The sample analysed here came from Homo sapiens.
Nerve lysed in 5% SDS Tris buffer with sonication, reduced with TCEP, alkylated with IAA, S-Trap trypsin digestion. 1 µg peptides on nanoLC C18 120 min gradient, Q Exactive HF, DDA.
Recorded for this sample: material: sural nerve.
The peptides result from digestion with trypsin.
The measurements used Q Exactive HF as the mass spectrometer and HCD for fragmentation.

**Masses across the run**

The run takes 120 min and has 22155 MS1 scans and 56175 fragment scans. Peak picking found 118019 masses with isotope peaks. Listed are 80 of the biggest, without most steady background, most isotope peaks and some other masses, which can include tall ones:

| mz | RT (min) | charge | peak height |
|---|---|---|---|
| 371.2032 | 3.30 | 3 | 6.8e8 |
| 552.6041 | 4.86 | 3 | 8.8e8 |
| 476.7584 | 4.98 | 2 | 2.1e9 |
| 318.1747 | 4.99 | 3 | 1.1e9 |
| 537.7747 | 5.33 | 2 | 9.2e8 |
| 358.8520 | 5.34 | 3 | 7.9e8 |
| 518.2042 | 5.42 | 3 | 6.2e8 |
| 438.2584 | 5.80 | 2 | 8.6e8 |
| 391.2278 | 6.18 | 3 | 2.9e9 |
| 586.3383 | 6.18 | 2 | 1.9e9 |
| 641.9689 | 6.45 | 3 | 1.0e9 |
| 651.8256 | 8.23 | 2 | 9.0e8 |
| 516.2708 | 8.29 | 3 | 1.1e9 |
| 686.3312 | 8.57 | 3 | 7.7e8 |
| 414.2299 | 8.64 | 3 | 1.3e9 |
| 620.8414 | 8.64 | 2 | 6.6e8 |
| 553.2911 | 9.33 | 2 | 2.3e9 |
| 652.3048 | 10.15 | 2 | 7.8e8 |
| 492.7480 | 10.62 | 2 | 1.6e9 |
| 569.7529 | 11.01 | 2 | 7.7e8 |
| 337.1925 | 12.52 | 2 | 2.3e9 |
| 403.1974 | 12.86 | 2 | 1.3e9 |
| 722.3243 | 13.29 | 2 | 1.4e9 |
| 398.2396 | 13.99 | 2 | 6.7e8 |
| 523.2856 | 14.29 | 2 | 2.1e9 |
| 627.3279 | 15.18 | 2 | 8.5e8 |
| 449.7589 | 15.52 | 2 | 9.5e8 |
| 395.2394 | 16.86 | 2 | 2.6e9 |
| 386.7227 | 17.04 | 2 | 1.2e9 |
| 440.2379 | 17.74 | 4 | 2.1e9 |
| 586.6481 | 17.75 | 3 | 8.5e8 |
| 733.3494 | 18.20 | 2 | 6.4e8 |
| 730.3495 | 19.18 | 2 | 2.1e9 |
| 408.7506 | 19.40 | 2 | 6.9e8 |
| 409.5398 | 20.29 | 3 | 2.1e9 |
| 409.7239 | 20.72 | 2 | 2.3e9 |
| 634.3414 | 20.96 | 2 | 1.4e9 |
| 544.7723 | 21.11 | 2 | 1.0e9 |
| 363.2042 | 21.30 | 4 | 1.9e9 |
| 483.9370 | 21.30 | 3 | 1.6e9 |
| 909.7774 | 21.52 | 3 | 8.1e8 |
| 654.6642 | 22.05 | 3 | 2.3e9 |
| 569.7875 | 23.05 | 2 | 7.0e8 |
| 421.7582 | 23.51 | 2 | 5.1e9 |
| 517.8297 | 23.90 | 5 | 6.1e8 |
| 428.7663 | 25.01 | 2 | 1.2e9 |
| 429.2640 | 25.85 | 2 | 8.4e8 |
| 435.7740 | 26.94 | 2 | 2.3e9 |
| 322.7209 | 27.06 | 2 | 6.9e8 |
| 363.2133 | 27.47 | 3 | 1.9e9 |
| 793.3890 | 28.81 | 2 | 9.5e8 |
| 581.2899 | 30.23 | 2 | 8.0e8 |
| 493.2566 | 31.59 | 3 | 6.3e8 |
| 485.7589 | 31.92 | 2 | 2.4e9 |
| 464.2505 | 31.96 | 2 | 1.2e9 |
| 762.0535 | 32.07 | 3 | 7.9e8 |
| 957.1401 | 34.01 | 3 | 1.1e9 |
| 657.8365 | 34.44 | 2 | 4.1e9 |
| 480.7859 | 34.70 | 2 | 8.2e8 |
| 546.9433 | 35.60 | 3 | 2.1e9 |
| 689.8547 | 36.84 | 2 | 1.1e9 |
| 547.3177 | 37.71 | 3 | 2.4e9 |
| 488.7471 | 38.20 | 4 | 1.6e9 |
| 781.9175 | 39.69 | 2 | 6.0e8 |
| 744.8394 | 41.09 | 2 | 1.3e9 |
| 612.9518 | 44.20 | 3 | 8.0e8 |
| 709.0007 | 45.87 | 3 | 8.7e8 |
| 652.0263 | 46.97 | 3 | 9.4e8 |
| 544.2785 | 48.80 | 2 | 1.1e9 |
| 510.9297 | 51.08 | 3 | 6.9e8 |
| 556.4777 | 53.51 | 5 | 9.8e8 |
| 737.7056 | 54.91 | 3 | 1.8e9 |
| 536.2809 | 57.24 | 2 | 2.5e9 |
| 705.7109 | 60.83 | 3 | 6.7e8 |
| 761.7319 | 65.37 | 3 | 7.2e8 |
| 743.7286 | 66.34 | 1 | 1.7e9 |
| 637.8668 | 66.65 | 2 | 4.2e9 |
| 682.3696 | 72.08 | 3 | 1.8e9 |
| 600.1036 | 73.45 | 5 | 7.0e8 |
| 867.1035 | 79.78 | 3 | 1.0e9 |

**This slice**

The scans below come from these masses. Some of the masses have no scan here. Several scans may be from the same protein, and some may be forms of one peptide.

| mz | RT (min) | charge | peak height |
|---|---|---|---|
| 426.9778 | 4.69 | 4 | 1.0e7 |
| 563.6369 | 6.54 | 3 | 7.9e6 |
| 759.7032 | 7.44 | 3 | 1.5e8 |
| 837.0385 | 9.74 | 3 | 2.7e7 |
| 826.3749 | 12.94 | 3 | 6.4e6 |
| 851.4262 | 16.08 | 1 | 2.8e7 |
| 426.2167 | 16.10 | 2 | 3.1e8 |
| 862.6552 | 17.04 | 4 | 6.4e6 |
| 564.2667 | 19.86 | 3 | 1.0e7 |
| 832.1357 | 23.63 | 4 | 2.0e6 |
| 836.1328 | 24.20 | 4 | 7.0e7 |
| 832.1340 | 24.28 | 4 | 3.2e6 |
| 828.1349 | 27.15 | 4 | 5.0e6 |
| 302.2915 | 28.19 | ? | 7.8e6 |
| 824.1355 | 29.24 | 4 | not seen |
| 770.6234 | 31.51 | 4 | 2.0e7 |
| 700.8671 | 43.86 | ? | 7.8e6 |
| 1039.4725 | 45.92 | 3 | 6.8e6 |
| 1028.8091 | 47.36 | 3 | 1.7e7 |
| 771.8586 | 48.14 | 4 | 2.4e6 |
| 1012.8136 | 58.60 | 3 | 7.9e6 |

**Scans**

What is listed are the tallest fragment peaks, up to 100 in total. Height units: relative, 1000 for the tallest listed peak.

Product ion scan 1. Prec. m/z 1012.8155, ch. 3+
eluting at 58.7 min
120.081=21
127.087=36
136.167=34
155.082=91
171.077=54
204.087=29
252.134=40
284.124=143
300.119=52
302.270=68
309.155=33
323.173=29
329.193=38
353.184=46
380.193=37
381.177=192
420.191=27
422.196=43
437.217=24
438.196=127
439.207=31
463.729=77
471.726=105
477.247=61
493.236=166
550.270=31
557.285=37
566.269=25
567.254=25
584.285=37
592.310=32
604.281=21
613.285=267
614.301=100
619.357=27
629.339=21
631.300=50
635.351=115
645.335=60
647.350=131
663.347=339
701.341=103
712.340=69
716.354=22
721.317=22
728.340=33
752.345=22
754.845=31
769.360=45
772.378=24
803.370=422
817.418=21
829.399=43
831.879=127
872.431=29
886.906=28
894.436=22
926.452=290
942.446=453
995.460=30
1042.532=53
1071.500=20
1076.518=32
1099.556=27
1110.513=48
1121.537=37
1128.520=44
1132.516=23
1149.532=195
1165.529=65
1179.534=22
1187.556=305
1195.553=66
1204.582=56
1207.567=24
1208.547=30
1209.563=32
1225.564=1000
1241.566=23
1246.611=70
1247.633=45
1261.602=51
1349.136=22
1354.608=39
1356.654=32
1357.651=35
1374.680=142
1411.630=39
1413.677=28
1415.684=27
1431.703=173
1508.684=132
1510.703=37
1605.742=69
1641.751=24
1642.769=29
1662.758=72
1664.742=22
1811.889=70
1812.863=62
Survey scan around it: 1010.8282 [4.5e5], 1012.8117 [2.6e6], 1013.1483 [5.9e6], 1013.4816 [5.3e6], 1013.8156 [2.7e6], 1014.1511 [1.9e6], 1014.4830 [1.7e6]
Ranking:
#1 GLP[+15.9949]GPPGAPGPQGFQGPPGEPGEP[+15.9949]GASGPMGPR (confidence 65%)
#2 GLPGPP[+15.9949]GAPGPQGFQGPPGEPGEP[+15.9949]GASGPMGPR (confidence 10%)
The fragments leave the site open.
From: Collagen alpha-1(I) chain (COL1A1, P02452), if the peptide is right
Explained peaks (best match): 1225.56 (y13+), 942.45 (y10+), 803.37 (y17++), 663.35 (b8+), 1187.56 (y25++), 613.29 (y13++), 381.18 (int(PPGE)), 1431.70 (b16+), 284.12 (int(PGE)), 1374.68 (b15+), 1508.68 (y16+), 438.20 (int(PGEPG)), 831.88 (y18++), 635.35 (a8+), 471.73 (y10++), 701.34 (y7+), 155.08 (int(GP)), 1662.76 (y18+), 1811.89 (b20+), 1246.61 (b14+), 1605.74 (y17+), 477.25 (int(PPGAPG)), 645.34 (b8-H2O+), 171.08 (int(P[+15.9949]G)), 1042.53 (b12+), 300.12 (int(GEP[+15.9949])), 1110.51 (y23++), 1128.52 (y12+), 829.40 (y9+), 252.13 (int(GPP)), 1354.61 (y14+), 1411.63 (y15+), 329.19 (y3+), 557.29 (y5+), 584.29 (int(PGPQGF)), 380.19 (int(PGPQ)), 127.09 (int(GP-CO)), 1357.65 (b15-NH3+), 309.16 (int(GPPG)), 592.31 (b7+), 754.85 (y16++), 1208.55 (y13-NH3+), 323.17 (b4-H2O+), 886.91 (y19-H2O++), 1099.56 (b13+), 437.22 (int(PGPQG)), 772.38 (y8+), 817.42 (b10+), 604.28 (y13-H2O++), 120.08 (imm. F), 1071.50 (y11+)

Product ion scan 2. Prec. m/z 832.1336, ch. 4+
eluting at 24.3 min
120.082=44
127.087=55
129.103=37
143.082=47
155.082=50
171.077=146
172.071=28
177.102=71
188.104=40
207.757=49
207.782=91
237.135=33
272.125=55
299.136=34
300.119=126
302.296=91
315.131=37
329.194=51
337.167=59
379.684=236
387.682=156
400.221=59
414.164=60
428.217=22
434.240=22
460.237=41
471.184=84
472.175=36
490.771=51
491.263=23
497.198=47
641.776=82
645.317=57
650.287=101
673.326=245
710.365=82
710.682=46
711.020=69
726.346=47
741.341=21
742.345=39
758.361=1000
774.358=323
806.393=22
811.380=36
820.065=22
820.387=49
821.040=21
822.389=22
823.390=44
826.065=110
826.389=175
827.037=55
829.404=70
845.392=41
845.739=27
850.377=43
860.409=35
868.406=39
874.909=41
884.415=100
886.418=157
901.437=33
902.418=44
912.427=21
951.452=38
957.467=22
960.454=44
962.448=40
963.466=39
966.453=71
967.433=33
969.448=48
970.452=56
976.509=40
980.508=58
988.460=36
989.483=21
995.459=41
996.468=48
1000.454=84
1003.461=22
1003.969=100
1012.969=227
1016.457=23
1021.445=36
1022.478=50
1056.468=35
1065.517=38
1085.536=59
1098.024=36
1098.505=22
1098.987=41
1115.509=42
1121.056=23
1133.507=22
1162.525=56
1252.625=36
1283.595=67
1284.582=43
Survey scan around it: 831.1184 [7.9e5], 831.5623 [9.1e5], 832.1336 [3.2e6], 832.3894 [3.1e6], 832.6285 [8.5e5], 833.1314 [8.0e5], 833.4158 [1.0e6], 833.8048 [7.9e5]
Ranking:
#1 GFSGLDGAKGDAGPAGPKGEP[+15.9949]GSP[+15.9949]GENGAP[+15.9949]GQMGPR (confidence 35%)
From: Collagen alpha-1(I) chain (COL1A1, P02452), if the peptide is right
Explained peaks: 758.36 (y7+), 774.36 (y25+++), 379.68 (y7++), 1012.97 (y21++), 886.42 (y9+), 171.08 (int(P[+15.9949]G)), 300.12 (int(GEP[+15.9949])), 650.29 (y13++), 1003.97 (y21-H2O++), 471.18 (int(P[+15.9949]GENG)), 1000.45 (y10+), 641.78 (y13-NH3++), 177.10 (a2+), 829.40 (y8+), 1283.60 (b15-H2O+), 414.16 (int(P[+15.9949]GEN)), 645.32 (y6+), 970.45 (b22++), 127.09 (int(GP-CO)), 329.19 (y3+), 155.08 (int(GP)), 143.08 (int(P[+15.9949]G-CO)), 120.08 (imm. F), 1284.58 (b29++), 1115.51 (b13-H2O+), 460.24 (y4+), 315.13 (int(GSP[+15.9949]G)), 299.14 (int(P[+15.9949]GQ)), 172.07 (int(NG)), 1133.51 (b13+), 428.22 (int(KGEP[+15.9949])), 741.34 (y7-NH3+)

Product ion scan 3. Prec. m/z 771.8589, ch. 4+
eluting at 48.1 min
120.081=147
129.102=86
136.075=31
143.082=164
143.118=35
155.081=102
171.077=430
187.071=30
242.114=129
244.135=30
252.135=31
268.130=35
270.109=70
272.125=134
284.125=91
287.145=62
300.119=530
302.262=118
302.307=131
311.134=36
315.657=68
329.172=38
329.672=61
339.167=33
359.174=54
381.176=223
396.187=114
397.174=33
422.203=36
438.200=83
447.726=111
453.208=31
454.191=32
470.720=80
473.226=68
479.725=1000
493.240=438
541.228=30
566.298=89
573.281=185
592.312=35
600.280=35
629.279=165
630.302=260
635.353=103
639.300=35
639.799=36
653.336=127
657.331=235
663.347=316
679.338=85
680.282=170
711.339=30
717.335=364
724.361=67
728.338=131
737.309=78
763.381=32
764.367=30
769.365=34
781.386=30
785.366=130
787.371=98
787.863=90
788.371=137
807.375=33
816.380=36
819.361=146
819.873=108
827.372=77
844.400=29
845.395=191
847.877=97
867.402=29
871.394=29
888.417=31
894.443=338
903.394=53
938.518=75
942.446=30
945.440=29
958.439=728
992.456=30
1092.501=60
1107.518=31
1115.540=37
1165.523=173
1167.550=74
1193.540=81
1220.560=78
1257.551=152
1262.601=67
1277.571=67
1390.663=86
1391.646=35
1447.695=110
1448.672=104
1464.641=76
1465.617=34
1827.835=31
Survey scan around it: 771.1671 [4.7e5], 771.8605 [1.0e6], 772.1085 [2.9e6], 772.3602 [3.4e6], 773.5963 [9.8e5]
Ranking:
#1 GLP[+15.9949]GPPGAP[+15.9949]GPQGFQGPPGEP[+15.9949]GEP[+15.9949]GASGPM[+15.9949]GPR (confidence 15%)
#2 GLPGPP[+15.9949]GAP[+15.9949]GPQGFQGPPGEP[+15.9949]GEP[+15.9949]GASGPM[+15.9949]GPR (confidence 15%)
The fragments leave the site open.
From: Collagen alpha-1(I) chain (COL1A1, P02452), if the peptide is right
Explained peaks (best match): 479.73 (y10++), 958.44 (y10+), 300.12 (int(GEP[+15.9949])), 493.24 (int(P[+15.9949]GPPGA)), 171.08 (int(P[+15.9949]G)), 717.34 (y7+), 894.44 (y10-CH4SO+), 663.35 (b8+), 630.30 (y6+), 381.18 (int(PPGE)), 845.40 (y9+), 573.28 (y5+), 629.28 (y13++), 143.08 (int(P[+15.9949]G-CO)), 1257.55 (y13+), 120.08 (imm. F), 819.36 (y17++), 788.37 (y8+), 242.11 (int(GAP[+15.9949])), 653.34 (y7-CH4SO+), 396.19 (int(P[+15.9949]GPQ)), 447.73 (y10-CH4SO++), 1447.70 (b16+), 1448.67 (y31-H2O++), 635.35 (a8+), 155.08 (int(GP)), 847.88 (y18++), 284.13 (int(PGE)), 1390.66 (b15+), 470.72 (y10-H2O++), 827.37 (y9-H2O+), 315.66 (y6++), 1262.60 (b14+), 287.15 (y5++), 359.17 (y7++), 903.39 (y19-NH3++), 1115.54 (b13+), 422.20 (int(P[+15.9949]GPPG)), 268.13 (int(P[+15.9949]GP)), 592.31 (b7+), 600.28 (int(P[+15.9949]GPQGF)), 143.12 (a2+), 397.17 (int(PGEP[+15.9949])), 339.17 (int(PGAP[+15.9949])), 454.19 (int(PGEP[+15.9949]G)), 252.14 (int(GPP)), 453.21 (int(P[+15.9949]GPQG)), 187.07 (int(GE)), 541.23 (int(P[+15.9949]GEP[+15.9949]GA))

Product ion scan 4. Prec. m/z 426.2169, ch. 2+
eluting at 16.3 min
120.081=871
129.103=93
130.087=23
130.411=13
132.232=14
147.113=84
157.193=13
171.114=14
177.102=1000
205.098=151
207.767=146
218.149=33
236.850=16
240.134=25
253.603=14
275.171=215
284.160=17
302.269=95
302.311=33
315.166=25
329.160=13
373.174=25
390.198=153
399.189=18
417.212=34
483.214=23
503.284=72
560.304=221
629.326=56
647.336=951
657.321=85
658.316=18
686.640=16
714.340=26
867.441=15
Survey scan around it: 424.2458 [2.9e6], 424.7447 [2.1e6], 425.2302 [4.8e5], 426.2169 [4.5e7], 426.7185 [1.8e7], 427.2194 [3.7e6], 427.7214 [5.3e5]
Ranking:
#1 GFSGLDGAK (confidence 99%)
From: Collagen alpha-1(I) chain (COL1A1, P02452)
Explained peaks: 177.10 (a2+), 647.34 (y7+), 120.08 (imm. F), 560.30 (y6+), 275.17 (y3+), 390.20 (y4+), 205.10 (b2+), 129.10 (y1-H2O+), 147.11 (y1+), 503.28 (y5+), 629.33 (y7-H2O+), 417.21 (precursor-H2O++), 218.15 (y2+), 373.17 (y4-NH3+), 315.17 (y7-H2O++), 130.09 (y1-NH3+), 171.11 (int(GL))

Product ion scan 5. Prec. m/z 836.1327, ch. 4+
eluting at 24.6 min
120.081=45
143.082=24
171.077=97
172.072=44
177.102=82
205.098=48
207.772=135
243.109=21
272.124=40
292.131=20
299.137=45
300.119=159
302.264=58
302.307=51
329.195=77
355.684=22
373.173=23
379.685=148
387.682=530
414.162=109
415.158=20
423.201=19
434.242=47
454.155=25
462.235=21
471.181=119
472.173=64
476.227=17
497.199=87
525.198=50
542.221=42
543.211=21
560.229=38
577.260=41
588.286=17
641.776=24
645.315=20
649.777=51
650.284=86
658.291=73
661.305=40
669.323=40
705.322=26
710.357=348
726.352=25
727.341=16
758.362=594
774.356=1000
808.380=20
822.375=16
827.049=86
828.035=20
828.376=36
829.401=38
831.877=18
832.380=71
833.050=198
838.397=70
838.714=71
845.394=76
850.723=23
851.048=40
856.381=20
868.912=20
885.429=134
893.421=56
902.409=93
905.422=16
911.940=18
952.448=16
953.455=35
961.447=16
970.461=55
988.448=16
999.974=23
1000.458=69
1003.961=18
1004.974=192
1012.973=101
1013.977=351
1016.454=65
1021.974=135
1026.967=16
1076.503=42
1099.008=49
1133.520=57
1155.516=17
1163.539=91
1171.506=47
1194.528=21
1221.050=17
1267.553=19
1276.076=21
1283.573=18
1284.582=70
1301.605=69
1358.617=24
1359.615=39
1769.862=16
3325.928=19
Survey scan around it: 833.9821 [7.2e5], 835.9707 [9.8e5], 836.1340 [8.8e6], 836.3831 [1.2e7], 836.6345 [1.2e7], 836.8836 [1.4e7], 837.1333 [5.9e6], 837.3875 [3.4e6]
Ranking:
#1 GFSGLDGAKGDAGPAGPKGEP[+15.9949]GSP[+15.9949]GENGAP[+15.9949]GQM[+15.9949]GPR (confidence 70%)
From: Collagen alpha-1(I) chain (COL1A1, P02452), if the peptide is right
Explained peaks: 774.36 (y7+), 387.68 (y7++), 1013.98 (b23++), 710.36 (y7-CH4SO+), 833.05 (b28+++), 1004.97 (b23-H2O++), 300.12 (int(GEP[+15.9949])), 885.43 (b20++), 471.18 (int(P[+15.9949]GENG)), 414.16 (int(P[+15.9949]GEN)), 171.08 (int(P[+15.9949]G)), 902.41 (y9+), 1163.54 (b26++), 177.10 (a2+), 329.20 (y3+), 845.39 (y8+), 658.29 (y13++), 1284.58 (b29++), 1301.61 (b15+), 1016.45 (y10+), 1133.52 (b13+), 970.46 (b22++), 649.78 (y13-NH3++), 1099.01 (b25++), 205.10 (b2+), 434.24 (a5+), 299.14 (int(P[+15.9949]GQ)), 120.08 (imm. F), 172.07 (int(NG)), 542.22 (int(P[+15.9949]GENGA)), 1076.50 (b12+), 577.26 (b6+), 661.31 (y6+), 1359.62 (b16+ iso1), 828.38 (y8-NH3+), 705.32 (b8+), 143.08 (int(P[+15.9949]G-CO)), 1358.62 (b16+), 373.17 (int(SGLD)), 355.68 (y7-CH4SO++), 462.24 (b5+), 1276.08 (b29-NH3++), 243.11 (int(NGA)), 292.13 (b3+), 423.20 (y8++), 831.88 (precursor-NH3++++), 476.23 (y4+), 988.45 (b11-NH3+), 961.45 (b22-H2O++), 1769.86 (b20+)

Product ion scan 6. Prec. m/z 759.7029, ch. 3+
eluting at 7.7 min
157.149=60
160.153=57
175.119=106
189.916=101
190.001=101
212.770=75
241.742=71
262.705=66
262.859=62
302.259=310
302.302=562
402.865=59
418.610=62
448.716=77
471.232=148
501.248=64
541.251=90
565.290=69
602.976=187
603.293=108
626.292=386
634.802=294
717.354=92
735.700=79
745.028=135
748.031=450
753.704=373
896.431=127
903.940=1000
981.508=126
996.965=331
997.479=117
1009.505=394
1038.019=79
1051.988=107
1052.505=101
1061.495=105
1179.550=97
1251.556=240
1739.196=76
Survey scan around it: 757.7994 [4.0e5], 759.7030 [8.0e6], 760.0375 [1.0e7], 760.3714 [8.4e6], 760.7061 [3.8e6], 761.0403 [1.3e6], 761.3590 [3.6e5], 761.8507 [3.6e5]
Ranking:
#1 GARGEP[+15.9949]GPTGLP[+15.9949]GPP[+15.9949]GERGGP[+15.9949]GSR (confidence 30%)
From: Collagen alpha-1(I) chain (COL1A1, P02452), if the peptide is right
Explained peaks: 903.94 (y19++), 1009.51 (b11+), 626.29 (y13-NH3++), 753.70 (precursor-H2O+++), 996.97 (y21++), 634.80 (y13++), 1251.56 (y13-NH3+), 471.23 (b5+), 896.43 (b10+), 981.51 (a11+), 1051.99 (b23++), 175.12 (y1+), 541.25 (y11-NH3++), 448.72 (b10++), 501.25 (y10++)

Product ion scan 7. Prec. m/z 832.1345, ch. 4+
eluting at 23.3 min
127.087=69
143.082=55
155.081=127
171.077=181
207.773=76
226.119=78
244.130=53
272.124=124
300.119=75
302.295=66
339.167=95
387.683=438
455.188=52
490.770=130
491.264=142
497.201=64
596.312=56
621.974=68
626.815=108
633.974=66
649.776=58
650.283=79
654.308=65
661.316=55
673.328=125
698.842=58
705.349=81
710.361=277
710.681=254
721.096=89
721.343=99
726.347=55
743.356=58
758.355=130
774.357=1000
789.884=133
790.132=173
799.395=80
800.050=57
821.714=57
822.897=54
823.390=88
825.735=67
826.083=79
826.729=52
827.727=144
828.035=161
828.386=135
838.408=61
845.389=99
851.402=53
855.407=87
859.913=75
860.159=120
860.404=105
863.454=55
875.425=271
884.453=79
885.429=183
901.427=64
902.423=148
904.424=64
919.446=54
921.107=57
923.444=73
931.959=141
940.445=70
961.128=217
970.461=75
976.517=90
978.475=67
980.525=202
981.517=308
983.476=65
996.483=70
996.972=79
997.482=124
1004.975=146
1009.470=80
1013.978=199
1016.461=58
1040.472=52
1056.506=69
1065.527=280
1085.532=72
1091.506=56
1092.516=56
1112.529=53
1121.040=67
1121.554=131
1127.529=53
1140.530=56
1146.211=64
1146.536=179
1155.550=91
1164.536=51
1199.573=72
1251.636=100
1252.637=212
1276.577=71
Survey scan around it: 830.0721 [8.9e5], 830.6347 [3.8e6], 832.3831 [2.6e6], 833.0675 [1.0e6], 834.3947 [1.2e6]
Ranking:
#1 GFSGLDGAKGDAGPAGPKGEP[+15.9949]GSPGENGAP[+15.9949]GQM[+15.9949]GPR (confidence 30%)
#2 GFSGLDGAKGDAGPAGPKGEP[+15.9949]GSPGENGAP[+15.9949]GQMGP[+15.9949]R (confidence 10%)
The fragments leave the site open.
From: Collagen alpha-1(I) chain (COL1A1, P02452), if the peptide is right
Explained peaks (best match): 774.36 (y7+), 387.68 (y7++), 710.36 (y7-CH4SO+), 1013.98 (b23++), 885.43 (b20++), 1146.54 (b26-H2O++), 902.42 (y9+), 1004.98 (b23-H2O++), 827.73 (b28+++), 845.39 (y8+), 1155.55 (b26++), 650.28 (y13++), 226.12 (int(AGP)), 970.46 (b22++), 300.12 (int(GEP[+15.9949])), 1276.58 (b29++), 1016.46 (y10+), 661.32 (y6+), 851.40 (b29+++), 455.19 (int(PGENG))

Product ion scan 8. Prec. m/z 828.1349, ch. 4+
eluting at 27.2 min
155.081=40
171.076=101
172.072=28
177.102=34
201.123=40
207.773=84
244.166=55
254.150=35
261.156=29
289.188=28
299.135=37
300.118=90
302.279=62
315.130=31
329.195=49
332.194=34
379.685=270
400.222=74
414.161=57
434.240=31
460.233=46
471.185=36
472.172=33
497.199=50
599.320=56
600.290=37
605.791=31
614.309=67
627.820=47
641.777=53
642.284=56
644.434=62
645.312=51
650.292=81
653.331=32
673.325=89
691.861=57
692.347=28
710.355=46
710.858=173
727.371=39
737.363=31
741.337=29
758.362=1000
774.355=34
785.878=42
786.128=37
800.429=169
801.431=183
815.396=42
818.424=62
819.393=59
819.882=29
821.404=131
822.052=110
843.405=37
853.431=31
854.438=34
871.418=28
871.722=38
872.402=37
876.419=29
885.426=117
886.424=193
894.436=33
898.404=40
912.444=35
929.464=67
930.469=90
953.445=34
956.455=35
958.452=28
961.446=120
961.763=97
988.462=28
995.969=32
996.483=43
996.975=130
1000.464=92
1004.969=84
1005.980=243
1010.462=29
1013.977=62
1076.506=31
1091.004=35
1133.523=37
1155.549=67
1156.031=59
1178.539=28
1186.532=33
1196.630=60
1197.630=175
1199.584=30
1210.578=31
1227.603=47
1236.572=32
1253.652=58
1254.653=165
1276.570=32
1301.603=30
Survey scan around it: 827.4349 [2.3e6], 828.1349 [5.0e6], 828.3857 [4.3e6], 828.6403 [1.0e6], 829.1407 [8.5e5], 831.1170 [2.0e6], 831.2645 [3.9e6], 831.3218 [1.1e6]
Ranking:
#1 GFSGLDGAKGDAGPAGPKGEPGSP[+15.9949]GENGAP[+15.9949]GQMGPR (confidence 30%)
#2 GFSGLDGAKGDAGPAGPKGEP[+15.9949]GSPGENGAP[+15.9949]GQMGPR (confidence 5%)
The fragments leave the site open.
From: Collagen alpha-1(I) chain (COL1A1, P02452), if the peptide is right
Explained peaks (best match): 758.36 (y7+), 379.69 (y7++), 1005.98 (b23++), 886.42 (y9+), 996.98 (b23-H2O++), 885.43 (b20++), 171.08 (int(P[+15.9949]G)), 1000.46 (y10+), 300.12 (int(P[+15.9949]GE)), 1004.97 (y21++), 650.29 (y13++), 1155.55 (b26++), 414.16 (int(P[+15.9949]GEN)), 642.28 (y13-NH3++ iso1), 641.78 (y13-NH3++), 645.31 (y6+), 329.20 (y3+), 460.23 (y4+), 815.40 (b9-H2O+), 155.08 (int(GP)), 299.14 (int(P[+15.9949]GQ)), 1133.52 (b13+), 471.19 (int(P[+15.9949]GENG)), 1091.00 (b25++), 177.10 (a2+), 953.45 (b22-H2O++), 1186.53 (y12+), 1276.57 (b29++), 995.97 (y21-H2O++), 1076.51 (b12+), 315.13 (int(GSP[+15.9949]G)), 1301.60 (b15+), 741.34 (y7-NH3+), 876.42 (b20-H2O++), 172.07 (int(NG))

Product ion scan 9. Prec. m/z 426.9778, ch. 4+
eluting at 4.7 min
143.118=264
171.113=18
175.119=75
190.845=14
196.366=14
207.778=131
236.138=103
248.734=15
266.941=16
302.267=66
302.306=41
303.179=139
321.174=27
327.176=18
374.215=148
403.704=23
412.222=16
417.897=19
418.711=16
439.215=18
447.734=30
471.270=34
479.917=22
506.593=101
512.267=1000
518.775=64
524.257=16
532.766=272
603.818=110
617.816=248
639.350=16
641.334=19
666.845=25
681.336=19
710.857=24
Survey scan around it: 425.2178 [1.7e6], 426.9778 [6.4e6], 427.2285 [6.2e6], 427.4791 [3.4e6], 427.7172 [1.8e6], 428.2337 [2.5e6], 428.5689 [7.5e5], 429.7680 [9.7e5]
Ranking:
#1 GLPGERGRP[+15.9949]GAP[+15.9949]GPAGAR (confidence 20%)
#2 GLP[+15.9949]GERGRPGAP[+15.9949]GPAGAR (confidence 20%)
The fragments leave the site open.
From: Collagen alpha-1(I) chain (COL1A1, P02452), if the peptide is right
Explained peaks (best match): 512.27 (y16+++), 143.12 (a2+), 617.82 (b13++), 374.22 (y4+), 303.18 (y3+), 236.14 (y5++), 175.12 (y1+), 471.27 (y5+), 321.17 (y7++), 710.86 (y15-NH3++), 479.92 (y15+++), 417.90 (y13+++), 641.33 (y7+), 171.11 (b2+), 412.22 (b13+++)

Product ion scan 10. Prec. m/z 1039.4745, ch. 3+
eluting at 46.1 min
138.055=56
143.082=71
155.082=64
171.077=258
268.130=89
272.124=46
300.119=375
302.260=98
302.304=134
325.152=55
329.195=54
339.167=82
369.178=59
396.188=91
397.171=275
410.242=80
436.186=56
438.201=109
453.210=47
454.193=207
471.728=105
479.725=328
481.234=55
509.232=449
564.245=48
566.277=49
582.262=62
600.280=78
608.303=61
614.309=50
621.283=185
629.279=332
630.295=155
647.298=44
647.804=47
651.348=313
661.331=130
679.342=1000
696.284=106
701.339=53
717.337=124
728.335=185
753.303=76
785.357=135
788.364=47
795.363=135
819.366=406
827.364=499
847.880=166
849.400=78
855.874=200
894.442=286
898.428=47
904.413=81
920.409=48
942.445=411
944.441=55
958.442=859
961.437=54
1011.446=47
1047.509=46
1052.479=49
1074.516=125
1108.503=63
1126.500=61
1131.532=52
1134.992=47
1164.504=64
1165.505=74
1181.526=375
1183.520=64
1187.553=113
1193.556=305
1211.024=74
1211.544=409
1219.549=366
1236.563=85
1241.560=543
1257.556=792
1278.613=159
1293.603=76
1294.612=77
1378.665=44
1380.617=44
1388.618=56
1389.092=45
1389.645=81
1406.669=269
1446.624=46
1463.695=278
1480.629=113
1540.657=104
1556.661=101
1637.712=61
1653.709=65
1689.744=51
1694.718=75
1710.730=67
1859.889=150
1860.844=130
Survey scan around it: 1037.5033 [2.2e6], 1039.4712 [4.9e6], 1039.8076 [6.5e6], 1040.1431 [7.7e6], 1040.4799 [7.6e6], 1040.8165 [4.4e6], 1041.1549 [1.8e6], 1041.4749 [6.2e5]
Ranking:
#1 GLP[+15.9949]GP[+15.9949]PGAP[+15.9949]GPQGFQGPP[+15.9949]GEP[+15.9949]GEP[+15.9949]GASGPM[+15.9949]GPR (confidence 40%)
#2 GLP[+15.9949]GPP[+15.9949]GAP[+15.9949]GPQGFQGP[+15.9949]P[+15.9949]GEPGEP[+15.9949]GASGPM[+15.9949]GPR (confidence 25%)
The fragments leave the site open.
From: Collagen alpha-1(I) chain (COL1A1, P02452), if the peptide is right
Explained peaks (best match): 679.34 (b8+), 958.44 (y10+), 1257.56 (y13+), 827.36 (y17++), 509.23 (int(P[+15.9949]GP[+15.9949]PGA)), 300.12 (int(P[+15.9949]GE)), 1219.55 (y25++), 629.28 (y13++), 479.73 (y10++), 651.35 (a8+), 1193.56 (y13-CH4SO+), 894.44 (y10-CH4SO+), 1463.70 (b16+), 397.17 (int(PP[+15.9949]GE)), 1406.67 (b15+), 171.08 (int(P[+15.9949]G)), 855.87 (y18++), 1278.61 (b14+), 630.30 (y6+), 795.36 (y17-CH4SO++), 661.33 (b8-H2O+), 1074.52 (b12+), 717.34 (y7+), 438.20 (int(P[+15.9949]GP[+15.9949]PG)), 1556.66 (y16+), 396.19 (int(P[+15.9949]GPQ)), 268.13 (int(GP[+15.9949]P)), 339.17 (int(P[+15.9949]PGA)), 1389.65 (b15-NH3+), 849.40 (b10+), 600.28 (int(P[+15.9949]GPQGF)), 1211.02 (y25-NH3++), 143.08 (int(P[+15.9949]G-CO)), 1710.73 (y18+), 1653.71 (y17+), 155.08 (int(PG)), 608.30 (b7+), 1126.50 (y12-H2O+), 1388.62 (y29++), 325.15 (int(GP[+15.9949]PG)), 329.20 (y3+), 1131.53 (b13+), 564.25 (y12-NH3++), 453.21 (int(P[+15.9949]GPQG)), 788.36 (y8+)

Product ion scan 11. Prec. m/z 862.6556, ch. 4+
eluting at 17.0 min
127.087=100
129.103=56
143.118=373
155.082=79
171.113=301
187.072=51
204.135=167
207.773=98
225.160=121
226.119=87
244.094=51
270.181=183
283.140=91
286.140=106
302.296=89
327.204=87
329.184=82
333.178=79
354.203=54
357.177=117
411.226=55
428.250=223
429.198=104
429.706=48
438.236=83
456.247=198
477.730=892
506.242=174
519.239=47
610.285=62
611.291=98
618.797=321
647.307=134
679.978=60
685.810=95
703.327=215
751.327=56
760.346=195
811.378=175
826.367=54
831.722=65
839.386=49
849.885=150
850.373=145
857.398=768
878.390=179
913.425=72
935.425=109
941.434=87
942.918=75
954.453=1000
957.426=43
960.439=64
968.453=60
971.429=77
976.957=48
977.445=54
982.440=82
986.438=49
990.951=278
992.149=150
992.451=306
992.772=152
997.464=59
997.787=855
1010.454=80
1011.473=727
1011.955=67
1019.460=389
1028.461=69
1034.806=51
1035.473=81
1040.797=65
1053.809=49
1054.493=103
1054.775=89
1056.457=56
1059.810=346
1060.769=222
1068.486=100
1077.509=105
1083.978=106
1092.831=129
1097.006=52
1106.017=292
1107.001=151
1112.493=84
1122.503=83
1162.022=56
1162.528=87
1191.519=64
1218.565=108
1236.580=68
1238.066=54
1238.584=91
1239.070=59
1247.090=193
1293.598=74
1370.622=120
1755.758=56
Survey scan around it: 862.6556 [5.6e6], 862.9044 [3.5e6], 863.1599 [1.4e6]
Ranking:
#1 GNSGEP[+15.9949]GAP[+15.9949]GSKGDTGAKGEP[+15.9949]GPVGVQGPPGP[+15.9949]AGEEGK (confidence 25%)
From: Collagen alpha-1(I) chain (COL1A1, P02452), if the peptide is right
Explained peaks: 954.45 (y10+), 477.73 (y10++), 857.40 (y9+), 1011.47 (y11+), 703.33 (y7+), 760.35 (y8+), 506.24 (y11++), 204.14 (y2+), 1092.83 (y36+++), 429.20 (y9++), 1068.49 (b24-NH3++), 611.29 (y13-NH3++), 283.14 (int(QGP)), 1238.58 (y13+), 1122.50 (y12-NH3+), 333.18 (y3+), 1239.07 (b28-NH3++), 129.10 (y1-H2O+), 1097.01 (b25-NH3++), 839.39 (y9-H2O+), 519.24 (y5+)

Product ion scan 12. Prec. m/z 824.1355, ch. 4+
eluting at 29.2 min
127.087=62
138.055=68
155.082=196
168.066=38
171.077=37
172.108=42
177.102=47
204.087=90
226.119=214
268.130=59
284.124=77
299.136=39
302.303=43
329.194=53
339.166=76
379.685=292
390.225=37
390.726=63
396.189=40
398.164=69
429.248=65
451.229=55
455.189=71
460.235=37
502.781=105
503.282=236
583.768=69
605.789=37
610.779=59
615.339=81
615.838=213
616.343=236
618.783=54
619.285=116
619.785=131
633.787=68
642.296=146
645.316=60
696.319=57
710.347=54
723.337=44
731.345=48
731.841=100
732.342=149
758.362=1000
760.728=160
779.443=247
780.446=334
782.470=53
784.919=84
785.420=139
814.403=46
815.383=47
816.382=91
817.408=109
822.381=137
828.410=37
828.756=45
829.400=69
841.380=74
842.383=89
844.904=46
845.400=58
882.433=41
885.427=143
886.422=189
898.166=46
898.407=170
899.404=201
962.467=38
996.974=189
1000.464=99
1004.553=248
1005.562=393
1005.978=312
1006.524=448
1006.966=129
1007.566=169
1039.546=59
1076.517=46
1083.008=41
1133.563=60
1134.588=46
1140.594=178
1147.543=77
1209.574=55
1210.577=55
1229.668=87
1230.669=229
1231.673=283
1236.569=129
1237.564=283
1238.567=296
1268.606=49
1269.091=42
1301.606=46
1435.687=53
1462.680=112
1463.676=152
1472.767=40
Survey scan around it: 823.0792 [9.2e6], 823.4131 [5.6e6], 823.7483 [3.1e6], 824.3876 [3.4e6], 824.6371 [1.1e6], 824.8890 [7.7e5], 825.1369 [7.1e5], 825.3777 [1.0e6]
Ranking:
#1 GFSGLDGAKGDAGPAGPKGEPGSPGENGAPGQM[+15.9949]GPR (confidence 55%)
#2 GFSGLDGAKGDAGPAGPKGEPGSPGENGAP[+15.9949]GQMGPR (confidence 35%)
The fragments leave the site open.
From: Collagen alpha-1(I) chain (COL1A1, P02452)
Explained peaks (best match): 758.36 (y7+), 1005.98 (b23++), 379.69 (y7++), 226.12 (int(AGP)), 886.42 (y9+), 996.97 (y21++), 642.30 (y13++), 885.43 (b20++), 822.38 (b28+++), 1000.46 (y10+), 816.38 (b9-NH3+), 1147.54 (b26++), 284.12 (int(GEP)), 339.17 (int(PGSP)), 455.19 (int(PGENG)), 829.40 (y8+), 633.79 (y13-NH3++), 329.19 (y3+), 177.10 (a2+), 1301.61 (b15+), 1083.01 (b25++), 396.19 (int(PGSPG)), 299.14 (int(GSPG)), 962.47 (b22++)

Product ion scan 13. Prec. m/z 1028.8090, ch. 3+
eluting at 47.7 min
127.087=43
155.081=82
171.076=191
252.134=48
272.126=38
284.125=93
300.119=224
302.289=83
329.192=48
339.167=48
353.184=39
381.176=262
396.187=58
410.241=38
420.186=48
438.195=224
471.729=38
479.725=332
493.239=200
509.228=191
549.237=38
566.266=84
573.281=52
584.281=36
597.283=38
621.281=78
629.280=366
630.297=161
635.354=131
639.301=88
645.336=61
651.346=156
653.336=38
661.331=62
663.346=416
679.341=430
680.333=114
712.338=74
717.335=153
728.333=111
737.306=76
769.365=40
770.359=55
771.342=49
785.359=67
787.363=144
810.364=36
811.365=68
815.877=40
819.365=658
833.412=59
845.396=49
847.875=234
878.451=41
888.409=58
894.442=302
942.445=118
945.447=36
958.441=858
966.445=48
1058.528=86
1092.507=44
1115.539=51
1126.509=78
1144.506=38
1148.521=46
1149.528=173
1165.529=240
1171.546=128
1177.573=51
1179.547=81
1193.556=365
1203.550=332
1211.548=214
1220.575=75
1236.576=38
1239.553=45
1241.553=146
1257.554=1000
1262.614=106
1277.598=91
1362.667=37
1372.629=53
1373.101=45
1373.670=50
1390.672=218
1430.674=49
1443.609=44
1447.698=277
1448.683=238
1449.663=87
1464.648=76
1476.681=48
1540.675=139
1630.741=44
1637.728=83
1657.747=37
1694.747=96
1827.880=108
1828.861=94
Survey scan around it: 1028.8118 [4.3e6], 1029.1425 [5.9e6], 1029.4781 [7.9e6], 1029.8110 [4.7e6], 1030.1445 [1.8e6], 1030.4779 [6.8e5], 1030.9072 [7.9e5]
Ranking:
#1 GLP[+15.9949]GPPGAP[+15.9949]GPQGFQGPPGEP[+15.9949]GEP[+15.9949]GASGPM[+15.9949]GPR (confidence 25%)
#2 GLP[+15.9949]GPP[+15.9949]GAPGPQGFQGPPGEP[+15.9949]GEP[+15.9949]GASGPM[+15.9949]GPR (confidence 25%)
#3 GLPGPP[+15.9949]GAP[+15.9949]GPQGFQGPPGEP[+15.9949]GEP[+15.9949]GASGPM[+15.9949]GPR (confidence 15%)
#4 GLP[+15.9949]GPP[+15.9949]GAPGPQGFQGPPGEP[+15.9949]GEP[+15.9949]GASGP[+15.9949]MGPR (confidence 5%)
The fragments leave the site open.
From: Collagen alpha-1(I) chain (COL1A1, P02452), if the peptide is right
Explained peaks (best match): 1257.55 (y13+), 958.44 (y10+), 819.37 (y17++), 663.35 (b8+), 629.28 (y13++), 1193.56 (y13-CH4SO+), 479.73 (y10++), 894.44 (y10-CH4SO+), 1447.70 (b16+), 381.18 (int(PPGE)), 847.88 (y18++), 300.12 (int(GEP[+15.9949])), 1390.67 (b15+), 1211.55 (y25++), 493.24 (int(P[+15.9949]GPPGA)), 171.08 (int(P[+15.9949]G)), 630.30 (y6+), 717.34 (y7+), 787.36 (y17-CH4SO++), 1540.68 (y16+), 635.35 (a8+), 1827.88 (b20+), 1262.61 (b14+), 1694.75 (y18+), 284.13 (int(PGE)), 1058.53 (b12+), 1637.73 (y17+), 155.08 (int(GP)), 1179.55 (y25-CH4SO++), 1126.51 (y23++), 645.34 (b8-H2O+), 833.41 (b10+), 396.19 (int(P[+15.9949]GPQ)), 770.36 (y8-H2O+), 1372.63 (y29++), 573.28 (y5+), 1115.54 (b13+), 845.40 (y9+), 1430.67 (b16-NH3+), 771.34 (y8-NH3+), 1476.68 (y16-CH4SO+), 329.19 (y3+), 339.17 (int(PGAP[+15.9949])), 252.13 (int(GPP)), 1239.55 (y13-H2O+), 1630.74 (y18-CH4SO+), 1443.61 (y15+), 127.09 (int(GP-CO)), 815.88 (y18-CH4SO++), 597.28 (y13-CH4SO++), 653.34 (y7-CH4SO+), 1144.51 (y12+), 810.36 (y17-H2O++)

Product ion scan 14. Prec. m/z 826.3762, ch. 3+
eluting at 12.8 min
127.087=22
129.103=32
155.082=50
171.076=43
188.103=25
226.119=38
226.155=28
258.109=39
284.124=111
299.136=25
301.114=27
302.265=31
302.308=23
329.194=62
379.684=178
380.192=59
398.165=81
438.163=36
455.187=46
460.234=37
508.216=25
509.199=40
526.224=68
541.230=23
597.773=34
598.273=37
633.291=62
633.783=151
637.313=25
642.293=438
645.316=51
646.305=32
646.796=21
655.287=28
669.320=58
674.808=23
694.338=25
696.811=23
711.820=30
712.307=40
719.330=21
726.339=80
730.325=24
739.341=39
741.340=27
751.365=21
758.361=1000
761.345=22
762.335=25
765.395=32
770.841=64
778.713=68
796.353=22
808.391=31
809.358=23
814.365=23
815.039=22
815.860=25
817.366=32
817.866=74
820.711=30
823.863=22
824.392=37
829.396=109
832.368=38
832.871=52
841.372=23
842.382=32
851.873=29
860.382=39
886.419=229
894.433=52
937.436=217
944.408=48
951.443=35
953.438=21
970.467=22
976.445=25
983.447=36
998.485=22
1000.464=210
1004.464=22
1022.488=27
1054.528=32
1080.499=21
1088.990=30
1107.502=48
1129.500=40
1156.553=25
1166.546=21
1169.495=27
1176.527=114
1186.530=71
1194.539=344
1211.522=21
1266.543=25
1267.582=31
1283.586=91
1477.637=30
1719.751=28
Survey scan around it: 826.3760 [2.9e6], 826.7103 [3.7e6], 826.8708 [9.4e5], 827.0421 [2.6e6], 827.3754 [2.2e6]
Ranking:
#1 GDAGPAGPKGEP[+15.9949]GSPGENGAP[+15.9949]GQMGPR (confidence 70%)
From: Collagen alpha-1(I) chain (COL1A1, P02452), if the peptide is right
Explained peaks: 758.36 (y7+), 642.29 (y13++), 1194.54 (b14+), 886.42 (y9+), 937.44 (b11+), 1000.46 (y10+), 379.68 (y7++), 633.78 (y13-NH3++), 1176.53 (b14-H2O+), 284.12 (int(PGE)), 829.40 (y8+), 1283.59 (y13+), 398.17 (b5+), 1186.53 (y12+), 526.22 (b7+), 770.84 (y16++), 633.29 (y13-H2O++), 329.19 (y3+), 645.32 (y6+), 155.08 (int(GP)), 1107.50 (b13+), 455.19 (int(PGENG)), 171.08 (int(P[+15.9949]G)), 1129.50 (y11+), 739.34 (b17++), 860.38 (b20++), 258.11 (int(P[+15.9949]GS)), 226.12 (int(AGP)), 598.27 (b14++ iso1), 460.23 (y4+), 983.45 (y10-NH3+), 597.77 (b14++), 646.31 (b15++), 808.39 (b10+), 820.71 (precursor-NH3+++), 1088.99 (y23++), 1477.64 (b17+), 851.87 (b20-NH3++), 1719.75 (b20+), 226.16 (int(PK)), 301.11 (b4+), 1169.50 (y12-NH3+), 741.34 (y7-NH3+), 976.45 (y20++), 299.14 (int(P[+15.9949]GQ)), 815.86 (b19-H2O++), 1266.54 (y13-NH3+), 762.34 (y16-NH3++), 508.22 (b7-H2O+), 730.33 (b17-H2O++), 674.81 (b16++), 127.09 (int(GP-CO)), 796.35 (b18++), 1166.55 (a14+), 751.37 (b9+), 1080.50 (y23-NH3++)

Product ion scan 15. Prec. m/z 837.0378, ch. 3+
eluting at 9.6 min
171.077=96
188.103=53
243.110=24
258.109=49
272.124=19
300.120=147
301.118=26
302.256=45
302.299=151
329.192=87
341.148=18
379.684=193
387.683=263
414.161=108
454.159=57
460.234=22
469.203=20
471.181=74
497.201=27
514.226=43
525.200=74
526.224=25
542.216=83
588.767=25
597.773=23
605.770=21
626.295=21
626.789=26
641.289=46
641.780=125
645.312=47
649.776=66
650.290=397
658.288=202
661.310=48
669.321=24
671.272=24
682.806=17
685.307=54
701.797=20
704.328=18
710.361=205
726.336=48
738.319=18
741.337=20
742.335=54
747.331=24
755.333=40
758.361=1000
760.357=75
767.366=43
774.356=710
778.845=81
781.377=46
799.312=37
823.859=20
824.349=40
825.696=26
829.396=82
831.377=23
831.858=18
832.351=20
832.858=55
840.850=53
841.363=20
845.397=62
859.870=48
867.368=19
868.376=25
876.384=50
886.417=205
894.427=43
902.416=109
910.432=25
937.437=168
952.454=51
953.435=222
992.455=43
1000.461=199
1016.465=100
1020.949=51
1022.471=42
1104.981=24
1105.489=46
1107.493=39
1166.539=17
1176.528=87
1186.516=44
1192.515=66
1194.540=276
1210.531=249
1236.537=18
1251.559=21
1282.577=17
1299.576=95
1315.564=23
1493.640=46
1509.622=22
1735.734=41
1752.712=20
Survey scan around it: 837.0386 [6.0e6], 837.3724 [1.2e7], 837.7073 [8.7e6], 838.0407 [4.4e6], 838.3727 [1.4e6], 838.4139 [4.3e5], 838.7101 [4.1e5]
Ranking:
#1 GDAGPAGP[+15.9949]KGEP[+15.9949]GSP[+15.9949]GENGAP[+15.9949]GQMGPR (confidence 70%)
From: Collagen alpha-1(I) chain (COL1A1, P02452), if the peptide is right
Explained peaks: 758.36 (y7+), 650.29 (y13++), 1210.53 (b14+), 953.44 (b11+), 886.42 (y9+), 1000.46 (y10+), 379.68 (y7++), 300.12 (int(GEP[+15.9949])), 641.78 (y13-NH3++), 414.16 (int(P[+15.9949]GEN)), 171.08 (int(GP[+15.9949])), 1299.58 (y13+), 329.19 (y3+), 542.22 (int(P[+15.9949]GENGA)), 829.40 (y8+), 778.85 (y16++), 471.18 (int(P[+15.9949]GENG)), 1192.52 (b14-H2O+), 840.85 (b19++), 1020.95 (y21++), 876.38 (b20++), 258.11 (int(P[+15.9949]GS)), 645.31 (y6+), 641.29 (y13-H2O++), 1105.49 (b13-H2O+), 1186.52 (y12+), 767.37 (b9+), 992.46 (y20++), 755.33 (b17++), 301.12 (b4+), 526.22 (b7+), 243.11 (int(NGA)), 460.23 (y4+), 605.77 (b14++), 832.35 (b19-NH3++), 741.34 (y7-NH3+), 469.20 (b6+), 867.37 (b20-H2O++), 831.86 (b19-H2O++), 341.15 (int(DAGP))

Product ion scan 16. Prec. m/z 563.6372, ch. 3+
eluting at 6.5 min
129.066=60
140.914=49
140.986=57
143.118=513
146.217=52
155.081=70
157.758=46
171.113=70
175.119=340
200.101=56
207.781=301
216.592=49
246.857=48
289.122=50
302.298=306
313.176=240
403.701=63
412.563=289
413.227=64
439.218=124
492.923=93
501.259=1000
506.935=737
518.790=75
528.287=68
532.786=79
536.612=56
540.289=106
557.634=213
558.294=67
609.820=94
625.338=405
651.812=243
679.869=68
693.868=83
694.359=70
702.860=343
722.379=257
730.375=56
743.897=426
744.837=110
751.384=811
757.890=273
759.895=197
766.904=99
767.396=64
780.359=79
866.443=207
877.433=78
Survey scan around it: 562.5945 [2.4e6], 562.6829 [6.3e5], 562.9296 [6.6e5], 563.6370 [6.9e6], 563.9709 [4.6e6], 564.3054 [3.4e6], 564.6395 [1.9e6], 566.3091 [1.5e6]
Ranking:
#1 GLPGERGRP[+15.9949]GAPGPAGAR (confidence 70%)
From: Collagen alpha-1(I) chain (COL1A1, P02452), if the peptide is right
Explained peaks: 751.38 (y16-NH3++), 506.94 (y16+++), 143.12 (a2+), 625.34 (y7+), 702.86 (y15-NH3++), 175.12 (y1+), 757.89 (b17++), 722.38 (b16++), 313.18 (y7++), 557.63 (precursor-H2O+++), 866.44 (y10+), 759.90 (y16++), 540.29 (y12++), 609.82 (b13++), 693.87 (b15++), 532.79 (b11++), 171.11 (b2+), 155.08 (int(PG)), 528.29 (y6+), 129.07 (int(GA)), 200.10 (int(AGA))

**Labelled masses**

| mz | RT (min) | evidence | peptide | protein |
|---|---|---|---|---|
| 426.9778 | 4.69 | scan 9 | GLPGERGRP[+15.9949]GAP[+15.9949]GPAGAR (only a guess) | COL1A1, if the peptide is right |
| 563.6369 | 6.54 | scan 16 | GLPGERGRP[+15.9949]GAPGPAGAR (uncertain) | COL1A1, if the peptide is right |
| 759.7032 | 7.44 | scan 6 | GARGEP[+15.9949]GPTGLP[+15.9949]GPP[+15.9949]GERGGP[+15.9949]GSR (only a guess) | COL1A1, if the peptide is right |
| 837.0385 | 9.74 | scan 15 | GDAGPAGP[+15.9949]KGEP[+15.9949]GSP[+15.9949]GENGAP[+15.9949]GQMGPR (uncertain) | COL1A1, if the peptide is right |
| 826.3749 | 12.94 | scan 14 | GDAGPAGPKGEP[+15.9949]GSPGENGAP[+15.9949]GQMGPR (uncertain) | COL1A1, if the peptide is right |
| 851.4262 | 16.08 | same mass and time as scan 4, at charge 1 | GFSGLDGAK | COL1A1 |
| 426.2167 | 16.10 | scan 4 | GFSGLDGAK | COL1A1 |
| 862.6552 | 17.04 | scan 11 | GNSGEP[+15.9949]GAP[+15.9949]GSKGDTGAKGEP[+15.9949]GPVGVQGPPGP[+15.9949]AGEEGK (only a guess) | COL1A1, if the peptide is right |
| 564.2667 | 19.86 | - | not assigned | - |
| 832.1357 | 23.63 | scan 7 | GFSGLDGAKGDAGPAGPKGEP[+15.9949]GSPGENGAP[+15.9949]GQM[+15.9949]GPR (only a guess) | COL1A1, if the peptide is right |
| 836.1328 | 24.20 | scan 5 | GFSGLDGAKGDAGPAGPKGEP[+15.9949]GSP[+15.9949]GENGAP[+15.9949]GQM[+15.9949]GPR (uncertain) | COL1A1, if the peptide is right |
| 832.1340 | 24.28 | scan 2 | GFSGLDGAKGDAGPAGPKGEP[+15.9949]GSP[+15.9949]GENGAP[+15.9949]GQMGPR (only a guess) | COL1A1, if the peptide is right |
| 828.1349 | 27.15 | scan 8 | GFSGLDGAKGDAGPAGPKGEPGSP[+15.9949]GENGAP[+15.9949]GQMGPR (only a guess) | COL1A1, if the peptide is right |
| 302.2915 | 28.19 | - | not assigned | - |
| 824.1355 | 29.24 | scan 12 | GFSGLDGAKGDAGPAGPKGEPGSPGENGAPGQM[+15.9949]GPR (site uncertain) | COL1A1 |
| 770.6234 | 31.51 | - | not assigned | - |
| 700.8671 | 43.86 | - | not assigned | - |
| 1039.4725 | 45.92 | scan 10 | GLP[+15.9949]GP[+15.9949]PGAP[+15.9949]GPQGFQGPP[+15.9949]GEP[+15.9949]GEP[+15.9949]GASGPM[+15.9949]GPR (only a guess) | COL1A1, if the peptide is right |
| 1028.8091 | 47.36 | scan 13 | GLP[+15.9949]GPPGAP[+15.9949]GPQGFQGPPGEP[+15.9949]GEP[+15.9949]GASGPM[+15.9949]GPR (only a guess) | COL1A1, if the peptide is right |
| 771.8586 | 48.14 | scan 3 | GLP[+15.9949]GPPGAP[+15.9949]GPQGFQGPPGEP[+15.9949]GEP[+15.9949]GASGPM[+15.9949]GPR (only a guess) | COL1A1, if the peptide is right |
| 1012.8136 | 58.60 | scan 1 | GLP[+15.9949]GPPGAPGPQGFQGPPGEPGEP[+15.9949]GASGPMGPR (uncertain) | COL1A1, if the peptide is right |

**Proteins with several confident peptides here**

- Scans 4 and 12: 2 peptides of Collagen alpha-1(I) chain (COL1A1, P02452). These scans cover residues 269-304 of its 1464 residues. Scans 1, 2, 3, 5, 6, 7, 8, 9, 10, 11, 13, 14, 15 and 16 may belong here too.